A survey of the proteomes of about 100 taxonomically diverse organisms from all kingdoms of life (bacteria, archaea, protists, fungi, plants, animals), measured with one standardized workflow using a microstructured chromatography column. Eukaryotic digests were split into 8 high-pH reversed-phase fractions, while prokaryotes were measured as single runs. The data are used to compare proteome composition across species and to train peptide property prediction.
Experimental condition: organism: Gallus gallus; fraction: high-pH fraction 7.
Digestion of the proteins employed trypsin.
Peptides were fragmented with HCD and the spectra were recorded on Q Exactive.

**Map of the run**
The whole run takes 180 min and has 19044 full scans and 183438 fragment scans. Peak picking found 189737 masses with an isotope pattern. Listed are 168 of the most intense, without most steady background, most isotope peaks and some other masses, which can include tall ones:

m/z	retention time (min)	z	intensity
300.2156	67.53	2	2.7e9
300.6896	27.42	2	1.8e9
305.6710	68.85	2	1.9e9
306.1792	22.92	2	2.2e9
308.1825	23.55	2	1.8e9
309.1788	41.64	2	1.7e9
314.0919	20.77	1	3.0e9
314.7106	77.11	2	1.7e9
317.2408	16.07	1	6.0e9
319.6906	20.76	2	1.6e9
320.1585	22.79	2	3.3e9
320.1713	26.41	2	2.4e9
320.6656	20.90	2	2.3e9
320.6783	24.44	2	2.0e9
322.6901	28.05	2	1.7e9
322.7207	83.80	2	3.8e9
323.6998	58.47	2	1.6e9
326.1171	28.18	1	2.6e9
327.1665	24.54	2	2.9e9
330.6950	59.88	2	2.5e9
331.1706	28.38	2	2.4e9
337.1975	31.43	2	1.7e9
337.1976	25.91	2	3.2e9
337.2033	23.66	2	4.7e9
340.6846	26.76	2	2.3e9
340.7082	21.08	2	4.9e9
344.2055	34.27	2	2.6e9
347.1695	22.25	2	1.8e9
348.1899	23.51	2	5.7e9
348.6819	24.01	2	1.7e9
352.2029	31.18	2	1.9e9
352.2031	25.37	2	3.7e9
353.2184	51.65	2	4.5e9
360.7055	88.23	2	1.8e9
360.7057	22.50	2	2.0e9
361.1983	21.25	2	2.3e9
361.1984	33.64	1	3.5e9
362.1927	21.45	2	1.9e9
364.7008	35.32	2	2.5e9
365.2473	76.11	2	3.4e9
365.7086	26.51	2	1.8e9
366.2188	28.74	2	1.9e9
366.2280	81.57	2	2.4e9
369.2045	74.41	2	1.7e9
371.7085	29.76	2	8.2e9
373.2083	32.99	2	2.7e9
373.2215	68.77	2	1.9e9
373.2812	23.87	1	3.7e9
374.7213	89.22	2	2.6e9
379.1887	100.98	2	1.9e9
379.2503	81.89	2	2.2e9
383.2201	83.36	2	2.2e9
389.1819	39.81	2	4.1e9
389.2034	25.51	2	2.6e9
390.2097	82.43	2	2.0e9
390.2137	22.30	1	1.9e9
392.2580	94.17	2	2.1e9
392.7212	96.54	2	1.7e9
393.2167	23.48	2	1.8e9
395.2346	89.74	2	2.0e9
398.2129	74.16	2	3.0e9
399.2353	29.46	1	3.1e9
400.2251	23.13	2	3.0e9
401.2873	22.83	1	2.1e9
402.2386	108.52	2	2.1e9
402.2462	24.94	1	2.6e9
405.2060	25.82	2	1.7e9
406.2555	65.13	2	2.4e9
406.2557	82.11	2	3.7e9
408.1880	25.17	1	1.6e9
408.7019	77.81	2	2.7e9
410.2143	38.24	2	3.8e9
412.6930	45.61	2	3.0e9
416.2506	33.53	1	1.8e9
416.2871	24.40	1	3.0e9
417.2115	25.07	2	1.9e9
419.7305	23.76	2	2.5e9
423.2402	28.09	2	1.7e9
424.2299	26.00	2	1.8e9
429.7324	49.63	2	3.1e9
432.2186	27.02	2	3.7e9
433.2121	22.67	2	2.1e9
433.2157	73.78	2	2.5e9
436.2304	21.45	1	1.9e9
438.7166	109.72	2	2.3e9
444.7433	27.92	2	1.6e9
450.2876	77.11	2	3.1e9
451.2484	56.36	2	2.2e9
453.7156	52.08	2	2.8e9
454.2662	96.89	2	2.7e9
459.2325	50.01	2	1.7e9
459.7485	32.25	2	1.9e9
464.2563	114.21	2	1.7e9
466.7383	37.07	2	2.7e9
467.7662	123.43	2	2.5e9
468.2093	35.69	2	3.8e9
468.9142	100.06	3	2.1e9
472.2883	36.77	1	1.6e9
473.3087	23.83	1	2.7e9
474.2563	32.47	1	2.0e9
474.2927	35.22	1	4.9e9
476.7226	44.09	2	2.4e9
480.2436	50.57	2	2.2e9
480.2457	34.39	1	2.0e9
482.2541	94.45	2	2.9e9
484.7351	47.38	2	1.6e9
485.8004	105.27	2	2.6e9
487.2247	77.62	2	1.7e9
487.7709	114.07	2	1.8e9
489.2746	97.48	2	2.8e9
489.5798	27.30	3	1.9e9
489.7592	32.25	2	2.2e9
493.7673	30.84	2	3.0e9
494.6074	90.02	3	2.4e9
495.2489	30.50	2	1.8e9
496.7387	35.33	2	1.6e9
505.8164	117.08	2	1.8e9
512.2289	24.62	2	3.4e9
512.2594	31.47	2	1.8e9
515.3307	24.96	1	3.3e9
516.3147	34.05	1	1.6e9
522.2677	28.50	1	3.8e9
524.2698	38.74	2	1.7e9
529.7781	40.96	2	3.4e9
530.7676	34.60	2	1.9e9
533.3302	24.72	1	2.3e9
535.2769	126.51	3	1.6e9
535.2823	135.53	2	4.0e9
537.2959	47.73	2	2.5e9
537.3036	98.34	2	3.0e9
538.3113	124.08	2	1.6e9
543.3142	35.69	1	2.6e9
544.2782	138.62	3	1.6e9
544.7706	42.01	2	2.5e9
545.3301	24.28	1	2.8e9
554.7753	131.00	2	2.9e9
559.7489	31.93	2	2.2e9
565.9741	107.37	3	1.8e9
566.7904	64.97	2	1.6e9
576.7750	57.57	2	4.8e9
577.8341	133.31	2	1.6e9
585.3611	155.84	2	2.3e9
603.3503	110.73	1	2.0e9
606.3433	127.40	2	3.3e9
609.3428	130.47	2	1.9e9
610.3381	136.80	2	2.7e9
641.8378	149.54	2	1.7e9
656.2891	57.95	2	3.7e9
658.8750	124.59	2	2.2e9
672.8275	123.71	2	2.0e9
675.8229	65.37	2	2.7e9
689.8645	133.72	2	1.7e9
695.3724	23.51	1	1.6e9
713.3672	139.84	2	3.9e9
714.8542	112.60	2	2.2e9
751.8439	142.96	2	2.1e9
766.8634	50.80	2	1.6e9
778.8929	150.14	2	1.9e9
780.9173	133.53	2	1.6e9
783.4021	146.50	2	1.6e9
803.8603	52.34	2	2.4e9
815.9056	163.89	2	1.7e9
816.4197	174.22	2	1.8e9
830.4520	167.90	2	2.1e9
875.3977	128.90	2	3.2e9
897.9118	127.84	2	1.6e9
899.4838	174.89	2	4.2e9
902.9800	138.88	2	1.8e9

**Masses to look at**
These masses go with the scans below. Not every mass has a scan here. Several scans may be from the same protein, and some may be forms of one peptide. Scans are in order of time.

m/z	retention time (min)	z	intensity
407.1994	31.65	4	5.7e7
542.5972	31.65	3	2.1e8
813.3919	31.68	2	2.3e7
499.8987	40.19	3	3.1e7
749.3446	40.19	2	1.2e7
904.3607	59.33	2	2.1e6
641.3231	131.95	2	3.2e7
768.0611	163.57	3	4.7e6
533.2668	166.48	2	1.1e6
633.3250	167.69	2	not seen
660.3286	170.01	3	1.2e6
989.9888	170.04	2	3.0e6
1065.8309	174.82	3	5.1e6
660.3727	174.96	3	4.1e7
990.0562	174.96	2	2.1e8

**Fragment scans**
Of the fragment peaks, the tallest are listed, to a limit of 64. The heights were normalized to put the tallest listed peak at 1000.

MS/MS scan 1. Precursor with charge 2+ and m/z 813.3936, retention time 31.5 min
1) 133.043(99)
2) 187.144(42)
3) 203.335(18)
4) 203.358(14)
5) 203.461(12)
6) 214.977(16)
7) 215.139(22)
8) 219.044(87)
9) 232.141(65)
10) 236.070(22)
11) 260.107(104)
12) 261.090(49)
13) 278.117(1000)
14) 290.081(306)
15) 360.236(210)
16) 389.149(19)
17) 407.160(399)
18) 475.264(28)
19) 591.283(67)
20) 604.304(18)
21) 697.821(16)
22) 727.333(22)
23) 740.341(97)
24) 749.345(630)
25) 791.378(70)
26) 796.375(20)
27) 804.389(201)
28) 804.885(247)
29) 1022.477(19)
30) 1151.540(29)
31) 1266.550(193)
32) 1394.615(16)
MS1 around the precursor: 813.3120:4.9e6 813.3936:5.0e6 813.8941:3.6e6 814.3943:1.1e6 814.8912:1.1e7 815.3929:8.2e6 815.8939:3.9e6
Matches:
* TITEYREEEDGRK [0.95]
Ions assigned:
a2: 187.144
b2: 215.139
y3: 360.236
y4: 475.264
y9(2+): 591.283
y5: 604.304
y11-NH3(2+): 697.821
b12(2+): 740.341
parent-H2O(2+): 804.389
parent-NH3(2+): 804.885
b8: 1022.477
b10: 1266.550
y11-NH3: 1394.615

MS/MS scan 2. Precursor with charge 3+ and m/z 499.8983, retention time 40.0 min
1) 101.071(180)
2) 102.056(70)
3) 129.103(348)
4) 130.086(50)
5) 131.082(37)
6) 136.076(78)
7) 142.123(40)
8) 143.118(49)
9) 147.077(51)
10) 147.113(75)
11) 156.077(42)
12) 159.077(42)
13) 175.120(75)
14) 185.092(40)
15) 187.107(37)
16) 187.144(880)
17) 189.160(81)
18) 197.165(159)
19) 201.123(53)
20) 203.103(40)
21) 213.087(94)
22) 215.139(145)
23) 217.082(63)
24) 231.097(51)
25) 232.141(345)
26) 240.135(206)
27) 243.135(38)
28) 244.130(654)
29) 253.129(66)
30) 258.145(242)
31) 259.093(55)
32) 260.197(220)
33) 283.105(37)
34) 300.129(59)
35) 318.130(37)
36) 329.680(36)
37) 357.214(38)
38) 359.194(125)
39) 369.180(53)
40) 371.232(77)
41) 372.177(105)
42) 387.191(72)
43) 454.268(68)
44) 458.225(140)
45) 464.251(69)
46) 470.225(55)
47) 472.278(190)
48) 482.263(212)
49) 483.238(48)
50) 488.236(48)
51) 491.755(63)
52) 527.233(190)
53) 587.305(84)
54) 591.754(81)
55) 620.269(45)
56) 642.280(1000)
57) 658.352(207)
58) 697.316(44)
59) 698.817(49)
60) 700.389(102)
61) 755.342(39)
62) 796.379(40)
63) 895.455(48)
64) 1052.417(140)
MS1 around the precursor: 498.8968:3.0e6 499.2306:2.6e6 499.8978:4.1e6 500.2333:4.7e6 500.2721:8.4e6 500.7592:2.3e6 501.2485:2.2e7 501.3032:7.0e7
Compared with scan 1, the neutral mass is about 128.10 Da lighter. Recurring here: that scan's b2. Shifted by that mass, divided by the ion's charge: that scan's y3 to 232.141 (y2 here), y9(2+) to 527.233 (y8(2+) here).
Matches:
* TITEYREEEDGR [0.99]
Ions assigned:
imm(E): 102.056
imm(Y): 136.076
y1: 175.120
a2: 187.144
b2: 215.139
y2: 232.141
y8(2+): 527.233
y9(2+): 591.754
y10(2+): 642.280
y11(2+): 698.817

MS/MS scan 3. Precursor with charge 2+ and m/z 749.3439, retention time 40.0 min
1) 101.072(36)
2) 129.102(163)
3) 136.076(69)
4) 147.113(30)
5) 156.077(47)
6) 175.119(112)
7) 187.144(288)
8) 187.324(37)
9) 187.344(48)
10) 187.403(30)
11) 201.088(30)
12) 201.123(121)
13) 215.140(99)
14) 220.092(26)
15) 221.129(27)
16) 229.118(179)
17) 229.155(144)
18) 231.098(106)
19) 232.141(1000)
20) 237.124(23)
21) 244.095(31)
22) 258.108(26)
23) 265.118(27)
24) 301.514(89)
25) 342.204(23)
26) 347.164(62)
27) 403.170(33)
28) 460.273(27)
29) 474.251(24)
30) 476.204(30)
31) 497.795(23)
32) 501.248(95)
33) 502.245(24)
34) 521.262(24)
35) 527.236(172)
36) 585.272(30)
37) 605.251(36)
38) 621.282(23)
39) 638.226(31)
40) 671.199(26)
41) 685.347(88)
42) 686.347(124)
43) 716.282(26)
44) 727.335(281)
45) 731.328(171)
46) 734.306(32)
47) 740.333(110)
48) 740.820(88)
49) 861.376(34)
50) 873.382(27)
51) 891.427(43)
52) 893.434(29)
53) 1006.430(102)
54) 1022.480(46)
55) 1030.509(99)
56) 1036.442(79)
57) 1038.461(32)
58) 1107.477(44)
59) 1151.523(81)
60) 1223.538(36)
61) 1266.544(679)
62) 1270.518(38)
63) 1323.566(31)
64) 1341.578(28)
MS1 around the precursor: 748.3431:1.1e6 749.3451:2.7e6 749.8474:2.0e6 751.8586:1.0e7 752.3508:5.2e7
Same neutral mass as scan 2, in a different charge state and at about the same time. The peaks in common include that scan's b2, y1, y2 and y8(2+).
Matches:
* TITEYREEEDGR [0.99]
Ions assigned:
imm(Y): 136.076
y1: 175.119
a2: 187.144
b2: 215.140
int TE: 231.098
y2: 232.141
y3: 347.164
y4: 476.204
y8(2+): 527.236
y5: 605.251
y6-H2O: 716.282
y6: 734.306
parent-H2O(2+): 740.333
parent-NH3(2+): 740.820
y7-NH3: 873.382
b7: 893.434
b8: 1022.480
y8-NH3: 1036.442
b9: 1151.523
b10: 1266.544
b11: 1323.566

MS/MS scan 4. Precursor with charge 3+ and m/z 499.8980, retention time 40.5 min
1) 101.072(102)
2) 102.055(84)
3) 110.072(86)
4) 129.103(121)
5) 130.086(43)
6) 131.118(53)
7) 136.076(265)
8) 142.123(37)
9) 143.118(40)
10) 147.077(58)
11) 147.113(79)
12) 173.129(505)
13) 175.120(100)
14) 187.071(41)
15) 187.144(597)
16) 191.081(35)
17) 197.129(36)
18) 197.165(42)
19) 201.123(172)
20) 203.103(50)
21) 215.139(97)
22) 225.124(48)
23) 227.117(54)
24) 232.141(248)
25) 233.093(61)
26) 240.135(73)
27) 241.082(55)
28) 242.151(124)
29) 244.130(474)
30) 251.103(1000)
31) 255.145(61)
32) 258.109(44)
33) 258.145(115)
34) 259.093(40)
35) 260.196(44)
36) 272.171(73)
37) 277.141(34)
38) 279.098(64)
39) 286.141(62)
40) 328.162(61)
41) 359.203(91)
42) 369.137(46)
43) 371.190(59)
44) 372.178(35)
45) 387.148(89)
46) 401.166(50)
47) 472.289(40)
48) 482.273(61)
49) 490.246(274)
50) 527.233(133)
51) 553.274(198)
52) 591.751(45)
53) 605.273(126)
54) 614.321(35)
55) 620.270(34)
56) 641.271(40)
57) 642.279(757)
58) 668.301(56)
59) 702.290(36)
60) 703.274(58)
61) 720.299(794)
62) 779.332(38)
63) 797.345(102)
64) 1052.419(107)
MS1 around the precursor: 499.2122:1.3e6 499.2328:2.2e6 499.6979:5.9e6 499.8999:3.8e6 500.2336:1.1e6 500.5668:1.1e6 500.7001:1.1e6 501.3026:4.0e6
The same precursor as scan 2. Shared peaks include that scan's b2, y1, y2, y8(2+), y9(2+) and y10(2+).
Matches:
* TITEYREEEDGR [0.90]
Ions assigned:
imm(E): 102.055
imm(Y): 136.076
y1: 175.120
a2: 187.144
b2-H2O: 197.129
b2: 215.139
y2: 232.141
y8(2+): 527.233
y9(2+): 591.751
y10(2+): 642.279

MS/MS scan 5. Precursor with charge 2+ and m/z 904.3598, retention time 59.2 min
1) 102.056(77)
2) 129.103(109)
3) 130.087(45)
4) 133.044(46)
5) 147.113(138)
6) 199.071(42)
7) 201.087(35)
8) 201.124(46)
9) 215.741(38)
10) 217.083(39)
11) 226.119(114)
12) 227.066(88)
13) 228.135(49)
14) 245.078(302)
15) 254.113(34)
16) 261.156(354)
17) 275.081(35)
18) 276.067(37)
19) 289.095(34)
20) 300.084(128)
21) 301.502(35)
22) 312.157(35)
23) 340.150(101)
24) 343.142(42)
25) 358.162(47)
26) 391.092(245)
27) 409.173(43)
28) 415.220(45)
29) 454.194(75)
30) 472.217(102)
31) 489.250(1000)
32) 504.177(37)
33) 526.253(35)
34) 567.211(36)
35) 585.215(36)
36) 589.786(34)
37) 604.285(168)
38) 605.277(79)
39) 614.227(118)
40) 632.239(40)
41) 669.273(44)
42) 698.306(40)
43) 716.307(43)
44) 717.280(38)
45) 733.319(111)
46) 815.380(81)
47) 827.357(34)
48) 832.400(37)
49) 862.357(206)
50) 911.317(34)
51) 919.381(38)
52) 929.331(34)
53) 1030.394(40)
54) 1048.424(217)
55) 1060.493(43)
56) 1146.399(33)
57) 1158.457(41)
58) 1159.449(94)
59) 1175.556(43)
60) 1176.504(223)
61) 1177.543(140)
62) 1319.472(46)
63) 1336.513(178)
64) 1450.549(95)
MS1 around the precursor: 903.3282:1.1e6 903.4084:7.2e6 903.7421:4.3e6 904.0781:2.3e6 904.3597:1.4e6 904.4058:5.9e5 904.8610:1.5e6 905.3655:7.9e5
Matches:
* EDLNC(cam)QE(cam)EEDPMNK [0.65]
* EDLNC(cam)QEE(cam)EDPMNK [0.10]
* other [0.25]
Localization is not certain.
Ions assigned (first sequence):
a1: 102.056
y1-H2O: 129.103
y1-NH3: 130.087
imm(C(cam)): 133.044
y1: 147.113
a2: 217.083
b2-H2O: 227.066
int LN: 228.135
b2: 245.078
y2: 261.156
int NC(cam): 275.081
int C(cam)Q: 289.095
b3-H2O: 340.150
int PMN: 343.142
b3: 358.162
b4-H2O: 454.194
y4-NH3: 472.217
y4: 489.250
y5: 604.285
b5-H2O: 614.227
b5: 632.239
y11-NH3(2+): 717.280
y6: 733.319
y7: 862.357
b7-NH3: 929.331
y8: 1048.424
y9-H2O: 1158.457
y9-NH3: 1159.449
y9: 1176.504
b10: 1319.472
y10: 1336.513
y11: 1450.549

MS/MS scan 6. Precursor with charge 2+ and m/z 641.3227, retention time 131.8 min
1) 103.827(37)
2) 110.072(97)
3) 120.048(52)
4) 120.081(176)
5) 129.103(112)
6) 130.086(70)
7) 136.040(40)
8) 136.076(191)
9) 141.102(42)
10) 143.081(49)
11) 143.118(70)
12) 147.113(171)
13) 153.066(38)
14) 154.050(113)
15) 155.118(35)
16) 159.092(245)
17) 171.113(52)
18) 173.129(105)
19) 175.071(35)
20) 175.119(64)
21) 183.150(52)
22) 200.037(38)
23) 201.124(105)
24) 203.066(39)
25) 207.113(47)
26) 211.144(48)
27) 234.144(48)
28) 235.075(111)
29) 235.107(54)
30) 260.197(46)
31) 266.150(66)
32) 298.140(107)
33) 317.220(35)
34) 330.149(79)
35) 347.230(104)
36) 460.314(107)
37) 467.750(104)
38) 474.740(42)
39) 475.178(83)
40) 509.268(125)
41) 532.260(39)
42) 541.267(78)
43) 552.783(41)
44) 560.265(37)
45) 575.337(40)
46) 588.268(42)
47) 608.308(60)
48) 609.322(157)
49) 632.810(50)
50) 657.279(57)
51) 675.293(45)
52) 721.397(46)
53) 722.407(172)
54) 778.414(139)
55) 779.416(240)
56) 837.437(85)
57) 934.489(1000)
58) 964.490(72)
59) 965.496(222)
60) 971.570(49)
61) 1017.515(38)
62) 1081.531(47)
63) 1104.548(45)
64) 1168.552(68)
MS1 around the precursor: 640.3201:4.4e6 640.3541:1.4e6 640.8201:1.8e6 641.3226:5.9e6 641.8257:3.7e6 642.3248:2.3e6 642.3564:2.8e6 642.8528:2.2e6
Matches:
* ISM(ox)PDFDLSLK [0.99]
Ions assigned:
imm(F): 120.081
y1-H2O: 129.103
y1-NH3: 130.086
y1: 147.113
a2: 173.129
b2: 201.124
int SM(ox): 235.075
y2: 260.197
b3-H2O: 330.149
y3: 347.230
y4: 460.314
y8(2+): 467.750
y9-CH4SO(2+): 509.268
y9-H2O(2+): 532.260
y9(2+): 541.267
y5: 575.337
int PDFDL: 588.268
parent-CH4SO(2+): 609.322
parent-NH3(2+): 632.810
y6: 722.407
y7: 837.437
y8: 934.489
y9: 1081.531
y10: 1168.552

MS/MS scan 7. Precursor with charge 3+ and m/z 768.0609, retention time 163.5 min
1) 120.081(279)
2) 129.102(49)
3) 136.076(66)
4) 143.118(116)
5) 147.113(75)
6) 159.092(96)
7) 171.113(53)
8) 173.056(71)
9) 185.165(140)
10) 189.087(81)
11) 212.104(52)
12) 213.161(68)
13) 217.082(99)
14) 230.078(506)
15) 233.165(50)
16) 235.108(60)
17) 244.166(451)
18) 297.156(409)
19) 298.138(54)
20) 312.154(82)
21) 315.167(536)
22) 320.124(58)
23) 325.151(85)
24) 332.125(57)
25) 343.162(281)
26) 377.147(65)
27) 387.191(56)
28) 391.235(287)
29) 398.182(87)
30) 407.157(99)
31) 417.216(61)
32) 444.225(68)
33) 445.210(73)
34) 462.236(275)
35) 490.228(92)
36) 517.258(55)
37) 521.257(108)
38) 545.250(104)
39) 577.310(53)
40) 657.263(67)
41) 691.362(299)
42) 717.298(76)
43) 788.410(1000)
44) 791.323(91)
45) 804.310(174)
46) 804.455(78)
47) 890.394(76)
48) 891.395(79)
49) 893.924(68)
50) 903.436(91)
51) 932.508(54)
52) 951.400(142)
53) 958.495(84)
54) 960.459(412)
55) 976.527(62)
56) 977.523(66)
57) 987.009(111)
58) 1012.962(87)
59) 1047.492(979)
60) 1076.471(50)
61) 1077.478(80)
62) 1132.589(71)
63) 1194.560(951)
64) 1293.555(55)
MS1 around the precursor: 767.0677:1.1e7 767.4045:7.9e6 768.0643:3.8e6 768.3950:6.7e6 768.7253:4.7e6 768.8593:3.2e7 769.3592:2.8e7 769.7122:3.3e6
Matches:
* DTLGPMQK(cam)ELAEQLGLSTGEK [0.35]
* other [0.65]
Ions assigned:
y1-H2O: 129.102
y1: 147.113
a2: 189.087
b2: 217.082
b3-H2O: 312.154
y3-H2O: 315.167
b4: 387.191
y5: 521.257
y7: 691.362
y8: 804.455
y9: 932.508
y17(2+): 958.495
y18(2+): 987.009
y11: 1132.589

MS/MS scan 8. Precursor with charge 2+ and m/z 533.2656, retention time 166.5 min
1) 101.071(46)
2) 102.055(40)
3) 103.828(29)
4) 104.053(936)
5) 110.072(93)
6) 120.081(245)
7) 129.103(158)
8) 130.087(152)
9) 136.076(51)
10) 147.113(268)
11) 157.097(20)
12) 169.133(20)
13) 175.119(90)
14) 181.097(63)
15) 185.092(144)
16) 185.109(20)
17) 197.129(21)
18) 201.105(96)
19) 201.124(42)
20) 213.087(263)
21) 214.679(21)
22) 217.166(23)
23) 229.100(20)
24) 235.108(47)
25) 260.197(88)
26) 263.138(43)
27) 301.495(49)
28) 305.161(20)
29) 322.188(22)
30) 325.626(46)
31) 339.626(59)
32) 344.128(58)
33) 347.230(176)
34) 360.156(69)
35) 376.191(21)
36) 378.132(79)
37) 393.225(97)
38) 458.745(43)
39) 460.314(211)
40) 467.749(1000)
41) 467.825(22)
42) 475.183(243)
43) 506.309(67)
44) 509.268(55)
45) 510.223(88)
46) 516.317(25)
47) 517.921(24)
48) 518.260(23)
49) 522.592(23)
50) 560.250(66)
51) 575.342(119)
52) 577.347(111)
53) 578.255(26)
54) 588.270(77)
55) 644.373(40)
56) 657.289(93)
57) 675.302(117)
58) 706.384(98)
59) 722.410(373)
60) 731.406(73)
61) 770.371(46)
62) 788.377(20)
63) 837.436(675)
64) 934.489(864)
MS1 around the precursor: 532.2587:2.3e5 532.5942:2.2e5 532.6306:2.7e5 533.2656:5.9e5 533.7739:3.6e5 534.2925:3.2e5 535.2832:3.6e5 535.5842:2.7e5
Relative to scan 6, this peptide measures about 216.11 Da lighter. Recurring here: that scan's y2, y3, y4, y5, y6, y7, y8 and y8(2+).
Matches:
* MPDFDLSLK [0.99]
Ions assigned:
imm(M): 104.053
imm(F): 120.081
y1-H2O: 129.103
y1-NH3: 130.087
y1: 147.113
int PD-CO: 185.092
a2: 201.105
int LS: 201.124
int PD: 213.087
b2: 229.100
y2: 260.197
b3: 344.128
y3: 347.230
int PDF: 360.156
int DFD: 378.132
y8-H2O(2+): 458.745
y4: 460.314
y8(2+): 467.749
int PDFD: 475.183
y5: 575.342
int PDFDL: 588.270
int PDFDLS: 675.302
y6: 722.410
y7: 837.436
y8: 934.489

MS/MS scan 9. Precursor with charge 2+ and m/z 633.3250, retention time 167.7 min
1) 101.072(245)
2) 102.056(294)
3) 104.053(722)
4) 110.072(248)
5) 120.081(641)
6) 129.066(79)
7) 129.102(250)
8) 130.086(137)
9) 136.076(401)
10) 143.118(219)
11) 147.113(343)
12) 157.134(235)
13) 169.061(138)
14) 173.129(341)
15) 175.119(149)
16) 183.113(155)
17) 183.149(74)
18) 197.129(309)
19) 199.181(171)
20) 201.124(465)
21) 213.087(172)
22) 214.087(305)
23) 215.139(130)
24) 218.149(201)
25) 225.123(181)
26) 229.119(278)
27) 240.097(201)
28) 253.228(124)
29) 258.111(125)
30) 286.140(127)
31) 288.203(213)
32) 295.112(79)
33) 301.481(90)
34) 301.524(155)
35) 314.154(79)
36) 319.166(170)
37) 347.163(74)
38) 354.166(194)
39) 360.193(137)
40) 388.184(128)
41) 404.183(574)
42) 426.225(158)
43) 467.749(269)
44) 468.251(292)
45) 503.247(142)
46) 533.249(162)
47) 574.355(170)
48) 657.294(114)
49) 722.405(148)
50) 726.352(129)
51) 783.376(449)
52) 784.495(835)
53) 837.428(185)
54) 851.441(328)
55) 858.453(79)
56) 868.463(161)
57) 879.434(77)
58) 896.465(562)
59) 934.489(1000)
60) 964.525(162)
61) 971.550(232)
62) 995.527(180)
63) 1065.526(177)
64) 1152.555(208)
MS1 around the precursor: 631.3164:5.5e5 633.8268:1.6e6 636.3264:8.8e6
Against scan 6, the neutral mass is about 16.00 Da lighter. Shared peaks include that scan's b2, y1, y6, y7, y8 and y8(2+). Shifted by that mass: that scan's y9 to 1065.526, y10 to 1152.555.
Matches:
* ISMPDFDLSLK [0.99]
Ions assigned:
imm(M): 104.053
imm(F): 120.081
y1-H2O: 129.102
y1-NH3: 130.086
y1: 147.113
a2: 173.129
b2-H2O: 183.113
b2: 201.124
b3-H2O: 314.154
y8(2+): 467.749
y8(2+) isotope: 468.251
y6: 722.405
y7: 837.428
y8: 934.489
y9: 1065.526
y10: 1152.555

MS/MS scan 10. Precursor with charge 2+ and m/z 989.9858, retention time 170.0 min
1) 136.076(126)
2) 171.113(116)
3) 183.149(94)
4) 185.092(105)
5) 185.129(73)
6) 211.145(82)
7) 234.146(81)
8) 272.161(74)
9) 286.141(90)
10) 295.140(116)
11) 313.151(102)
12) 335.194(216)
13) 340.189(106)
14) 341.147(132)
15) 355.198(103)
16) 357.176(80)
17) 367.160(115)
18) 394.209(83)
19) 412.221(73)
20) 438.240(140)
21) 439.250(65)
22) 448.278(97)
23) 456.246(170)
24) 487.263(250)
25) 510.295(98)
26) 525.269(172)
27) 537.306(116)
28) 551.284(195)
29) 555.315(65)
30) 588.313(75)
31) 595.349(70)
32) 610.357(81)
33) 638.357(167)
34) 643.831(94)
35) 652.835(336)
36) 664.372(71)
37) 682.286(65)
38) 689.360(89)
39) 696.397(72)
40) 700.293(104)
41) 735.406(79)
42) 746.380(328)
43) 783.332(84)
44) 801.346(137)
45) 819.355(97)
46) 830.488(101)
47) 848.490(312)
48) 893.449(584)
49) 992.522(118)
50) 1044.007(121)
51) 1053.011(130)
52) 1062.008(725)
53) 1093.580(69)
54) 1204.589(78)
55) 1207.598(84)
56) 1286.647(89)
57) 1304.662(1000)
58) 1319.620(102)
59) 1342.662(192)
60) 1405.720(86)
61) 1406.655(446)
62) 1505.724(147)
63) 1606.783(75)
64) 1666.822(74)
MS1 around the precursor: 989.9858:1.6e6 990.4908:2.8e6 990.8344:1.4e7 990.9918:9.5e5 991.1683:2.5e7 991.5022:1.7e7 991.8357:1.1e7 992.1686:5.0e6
Matches:
* VATTTVSDDVFM(ox)TFITSK [0.99]
Ions assigned:
b2: 171.113
y2: 234.146
b3: 272.161
y3: 335.194
b4-H2O: 355.198
y4: 448.278
b5-H2O: 456.246
b6-H2O: 555.315
y5: 595.349
y6: 696.397
y10: 1204.589
y11: 1319.620
y12-CH4SO: 1342.662
y12: 1406.655
y13: 1505.724
y14: 1606.783

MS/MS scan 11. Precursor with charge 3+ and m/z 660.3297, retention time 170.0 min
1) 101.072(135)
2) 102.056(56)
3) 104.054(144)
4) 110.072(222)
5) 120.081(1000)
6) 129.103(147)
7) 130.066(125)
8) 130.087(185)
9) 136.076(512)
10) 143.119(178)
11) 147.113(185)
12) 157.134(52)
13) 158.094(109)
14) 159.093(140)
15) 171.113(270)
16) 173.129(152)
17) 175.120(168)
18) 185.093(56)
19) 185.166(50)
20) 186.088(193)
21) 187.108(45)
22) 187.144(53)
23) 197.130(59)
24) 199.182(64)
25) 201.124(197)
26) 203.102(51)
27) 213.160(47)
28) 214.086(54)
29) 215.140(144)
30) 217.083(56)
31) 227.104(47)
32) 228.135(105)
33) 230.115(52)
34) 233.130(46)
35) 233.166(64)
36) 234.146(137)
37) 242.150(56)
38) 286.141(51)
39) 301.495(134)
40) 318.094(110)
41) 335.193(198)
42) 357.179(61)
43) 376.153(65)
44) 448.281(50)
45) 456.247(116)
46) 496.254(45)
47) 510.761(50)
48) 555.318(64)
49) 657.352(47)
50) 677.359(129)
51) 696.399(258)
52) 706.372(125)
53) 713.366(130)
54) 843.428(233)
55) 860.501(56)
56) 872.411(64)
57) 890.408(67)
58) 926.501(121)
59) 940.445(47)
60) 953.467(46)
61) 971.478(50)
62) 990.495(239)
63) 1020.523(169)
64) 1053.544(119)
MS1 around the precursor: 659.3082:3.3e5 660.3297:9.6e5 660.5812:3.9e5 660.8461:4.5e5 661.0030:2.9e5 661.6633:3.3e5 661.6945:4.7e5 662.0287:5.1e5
Same neutral mass as scan 10, at another charge and at about the same time. Recurring here: scan 10's b2, y2, y3, y4 and y6.
Matches:
* VATTTVSDDVFM(ox)TFITSK [0.99]
Ions assigned:
imm(M): 104.054
imm(F): 120.081
y1-H2O: 129.103
y1-NH3: 130.087
a2: 143.119
y1: 147.113
y3-H2O(2+): 159.093
b2: 171.113
int TV-CO: 173.129
int TT-H2O: 185.093
int VS: 187.108
int IT-CO: 187.144
int IT-H2O: 197.130
int TV: 201.124
int TT: 203.102
int IT: 215.140
y2: 234.146
int SDD: 318.094
y3: 335.193
y4: 448.281
b5-H2O: 456.247
b6-H2O: 555.318
y6: 696.399
y7: 843.428
b9-H2O: 872.411
b9: 890.408
y8-CH4SO: 926.501
y17(2+): 940.445
b10-H2O: 971.478
y8: 990.495

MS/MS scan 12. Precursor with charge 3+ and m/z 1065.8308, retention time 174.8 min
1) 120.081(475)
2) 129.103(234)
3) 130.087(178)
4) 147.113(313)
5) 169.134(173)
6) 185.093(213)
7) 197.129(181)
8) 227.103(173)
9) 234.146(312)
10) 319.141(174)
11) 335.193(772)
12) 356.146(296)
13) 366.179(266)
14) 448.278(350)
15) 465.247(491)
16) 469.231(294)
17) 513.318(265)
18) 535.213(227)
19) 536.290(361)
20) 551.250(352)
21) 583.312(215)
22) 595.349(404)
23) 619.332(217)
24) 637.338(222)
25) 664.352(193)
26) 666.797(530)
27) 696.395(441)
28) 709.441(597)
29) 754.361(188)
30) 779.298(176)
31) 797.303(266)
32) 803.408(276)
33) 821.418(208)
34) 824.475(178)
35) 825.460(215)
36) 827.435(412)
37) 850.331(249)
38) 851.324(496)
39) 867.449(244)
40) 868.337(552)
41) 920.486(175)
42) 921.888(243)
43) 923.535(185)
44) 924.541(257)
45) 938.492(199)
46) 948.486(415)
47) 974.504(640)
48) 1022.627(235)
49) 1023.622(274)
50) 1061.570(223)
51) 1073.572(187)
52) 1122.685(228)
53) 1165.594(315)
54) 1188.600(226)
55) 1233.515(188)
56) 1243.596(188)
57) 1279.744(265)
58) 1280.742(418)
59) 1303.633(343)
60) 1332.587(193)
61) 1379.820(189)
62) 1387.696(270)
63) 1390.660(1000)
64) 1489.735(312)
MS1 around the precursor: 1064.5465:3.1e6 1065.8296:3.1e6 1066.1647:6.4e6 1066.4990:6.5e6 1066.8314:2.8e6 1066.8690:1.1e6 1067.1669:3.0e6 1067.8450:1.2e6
Against scan 11, the neutral mass is about 1216.50 Da heavier. The peaks in common include that scan's y1, y2, y3, y4 and y6.
Matches:
* FGNSEFDAPGPNVATTTVSDDVFMTFITSK [0.99]
Ions assigned:
imm(F): 120.081
y1-H2O: 129.103
y1-NH3: 130.087
y1: 147.113
y2: 234.146
b3: 319.141
y3: 335.193
int PGPN: 366.179
y4: 448.278
int PGPNV: 465.247
b5: 535.213
y5: 595.349
y6: 696.395
b7-H2O: 779.298
y7: 827.435
b8-H2O: 850.331
b8-NH3: 851.324
y8: 974.504
y9: 1073.572
y10: 1188.600
b12: 1233.515
y11: 1303.633
b13: 1332.587
y12: 1390.660
y13: 1489.735

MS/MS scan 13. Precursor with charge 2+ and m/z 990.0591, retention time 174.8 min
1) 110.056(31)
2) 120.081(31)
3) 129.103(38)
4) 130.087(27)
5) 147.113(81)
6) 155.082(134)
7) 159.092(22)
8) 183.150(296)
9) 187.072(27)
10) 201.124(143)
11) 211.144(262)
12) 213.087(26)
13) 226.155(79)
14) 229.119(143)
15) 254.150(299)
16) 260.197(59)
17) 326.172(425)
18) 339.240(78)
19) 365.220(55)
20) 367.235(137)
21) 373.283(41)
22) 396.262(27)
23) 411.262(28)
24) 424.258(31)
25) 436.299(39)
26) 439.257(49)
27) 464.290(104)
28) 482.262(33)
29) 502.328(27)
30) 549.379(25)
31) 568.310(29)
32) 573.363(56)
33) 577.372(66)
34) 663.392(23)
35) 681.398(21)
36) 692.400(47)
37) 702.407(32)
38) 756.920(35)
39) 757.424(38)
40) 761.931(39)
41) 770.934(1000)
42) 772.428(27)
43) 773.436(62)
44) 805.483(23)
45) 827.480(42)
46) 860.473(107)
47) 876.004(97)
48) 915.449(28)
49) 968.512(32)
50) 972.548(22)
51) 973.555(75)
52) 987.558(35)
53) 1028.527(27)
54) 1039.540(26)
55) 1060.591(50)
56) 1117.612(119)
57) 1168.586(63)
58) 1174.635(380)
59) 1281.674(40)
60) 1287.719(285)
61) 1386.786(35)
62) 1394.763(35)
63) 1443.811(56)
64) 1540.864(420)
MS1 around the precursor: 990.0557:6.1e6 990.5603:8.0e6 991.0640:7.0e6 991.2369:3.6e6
Matches:
* DIPLPGVLGGSLSAEAELLK [0.99]
Ions assigned:
y1-H2O: 129.103
y1-NH3: 130.087
y1: 147.113
int PG: 155.082
int IP-CO: 183.150
a2: 201.124
int IP: 211.144
b2: 229.119
int PGV: 254.150
y2: 260.197
b3: 326.172
int PLPG: 365.220
int LPGV: 367.235
y3: 373.283
a4: 411.262
int PGVLG: 424.258
b4: 439.257
int PLPGV: 464.290
y4: 502.328
y5: 573.363
int PLPGVL: 577.372
b7: 692.400
y6: 702.407
y16-H2O(2+): 761.931
y16(2+): 770.934
y7: 773.436
b8: 805.483
y17(2+): 827.480
y8: 860.473
y18(2+): 876.004
y9: 973.555
y10: 1060.591
y11: 1117.612
y12: 1174.635
y13: 1287.719
y14: 1386.786
y15: 1443.811
y16: 1540.864

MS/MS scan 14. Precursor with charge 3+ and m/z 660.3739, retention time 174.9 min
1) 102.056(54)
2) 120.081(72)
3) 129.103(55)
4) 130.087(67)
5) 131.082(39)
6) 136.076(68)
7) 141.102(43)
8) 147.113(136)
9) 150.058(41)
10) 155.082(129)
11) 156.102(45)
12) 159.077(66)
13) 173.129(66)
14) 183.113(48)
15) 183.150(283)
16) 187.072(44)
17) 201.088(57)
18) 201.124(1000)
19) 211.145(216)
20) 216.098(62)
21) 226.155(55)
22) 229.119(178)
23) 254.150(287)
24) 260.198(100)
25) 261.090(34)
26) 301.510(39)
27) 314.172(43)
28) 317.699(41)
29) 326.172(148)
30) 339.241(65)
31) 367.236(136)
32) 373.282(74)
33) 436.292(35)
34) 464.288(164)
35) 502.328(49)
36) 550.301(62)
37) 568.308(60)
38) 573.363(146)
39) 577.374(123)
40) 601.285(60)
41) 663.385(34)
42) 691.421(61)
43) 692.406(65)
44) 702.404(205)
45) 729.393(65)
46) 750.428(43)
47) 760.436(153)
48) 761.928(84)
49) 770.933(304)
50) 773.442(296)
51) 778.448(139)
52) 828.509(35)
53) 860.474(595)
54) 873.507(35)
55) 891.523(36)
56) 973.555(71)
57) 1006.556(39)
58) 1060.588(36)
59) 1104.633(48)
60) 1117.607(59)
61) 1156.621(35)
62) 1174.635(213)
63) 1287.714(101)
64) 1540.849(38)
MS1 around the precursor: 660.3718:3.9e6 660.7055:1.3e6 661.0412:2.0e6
The same neutral mass as scan 13, in a different charge state and at about the same time. Shared peaks include that scan's y8, y9, y10, y11, y12, y13, y16 and y16(2+).
Matches:
* DIPLPGVLGGSLSAEAELLK [0.99]
Ions assigned:
imm(E): 102.056
y1-H2O: 129.103
y1-NH3: 130.087
int SA-CO: 131.082
y1: 147.113
int PG: 155.082
int SA: 159.077
int IP-CO: 183.150
int AE: 201.088
a2: 201.124
int IP: 211.145
b2: 229.119
int PGV: 254.150
y2: 260.198
int AEL: 314.172
b3: 326.172
int LPGV: 367.236
y3: 373.282
int PLPGV: 464.288
y4: 502.328
y11-H2O(2+): 550.301
y5: 573.363
int PLPGVL: 577.374
b7: 692.406
y6: 702.404
y16-H2O(2+): 761.928
y16(2+): 770.933
y7: 773.442
y8: 860.474
y9: 973.555
b11: 1006.556
y10: 1060.588
y11: 1117.607
y12-H2O: 1156.621
y12: 1174.635
y13: 1287.714
y16: 1540.849

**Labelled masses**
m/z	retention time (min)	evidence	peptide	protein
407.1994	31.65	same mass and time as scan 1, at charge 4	TITEYREEEDGRK	EIF3G
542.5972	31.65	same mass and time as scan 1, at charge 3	TITEYREEEDGRK	EIF3G
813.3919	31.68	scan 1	TITEYREEEDGRK	EIF3G
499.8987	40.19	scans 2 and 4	TITEYREEEDGR	EIF3G
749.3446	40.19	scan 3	TITEYREEEDGR	EIF3G
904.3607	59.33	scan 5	EDLNC(cam)QE(cam)EEDPMNK (uncertain)	EIF3G, if the peptide is right
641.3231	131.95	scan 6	ISM(ox)PDFDLSLK	AHNAK
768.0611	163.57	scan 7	DTLGPMQK(cam)ELAEQLGLSTGEK (only a guess)	EIF3G, if the peptide is right
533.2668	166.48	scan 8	MPDFDLSLK	AHNAK
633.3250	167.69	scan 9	ISMPDFDLSLK	AHNAK
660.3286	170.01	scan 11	VATTTVSDDVFM(ox)TFITSK	EIF3G
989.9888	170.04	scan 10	VATTTVSDDVFM(ox)TFITSK	EIF3G
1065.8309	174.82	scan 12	FGNSEFDAPGPNVATTTVSDDVFMTFITSK	EIF3G
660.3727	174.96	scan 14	DIPLPGVLGGSLSAEAELLK	EIF3G
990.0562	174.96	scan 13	DIPLPGVLGGSLSAEAELLK	EIF3G

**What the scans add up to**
- Scans 1, 2, 3, 4, 10, 11, 12, 13 and 14: 5 peptides of Eukaryotic translation initiation factor 3 subunit G (EIF3G, A0A8V0XH34). These scans cover residues 140-159, 176-188 and 215-244 of its 430 residues. Scans 5 and 7 may belong here too.
- Scans 6, 8 and 9: 2 peptides of AHNAK nucleoprotein (AHNAK, A0ABB5UP96, Sus scrofa). These scans cover residues 4441-4451 of its 6127 residues.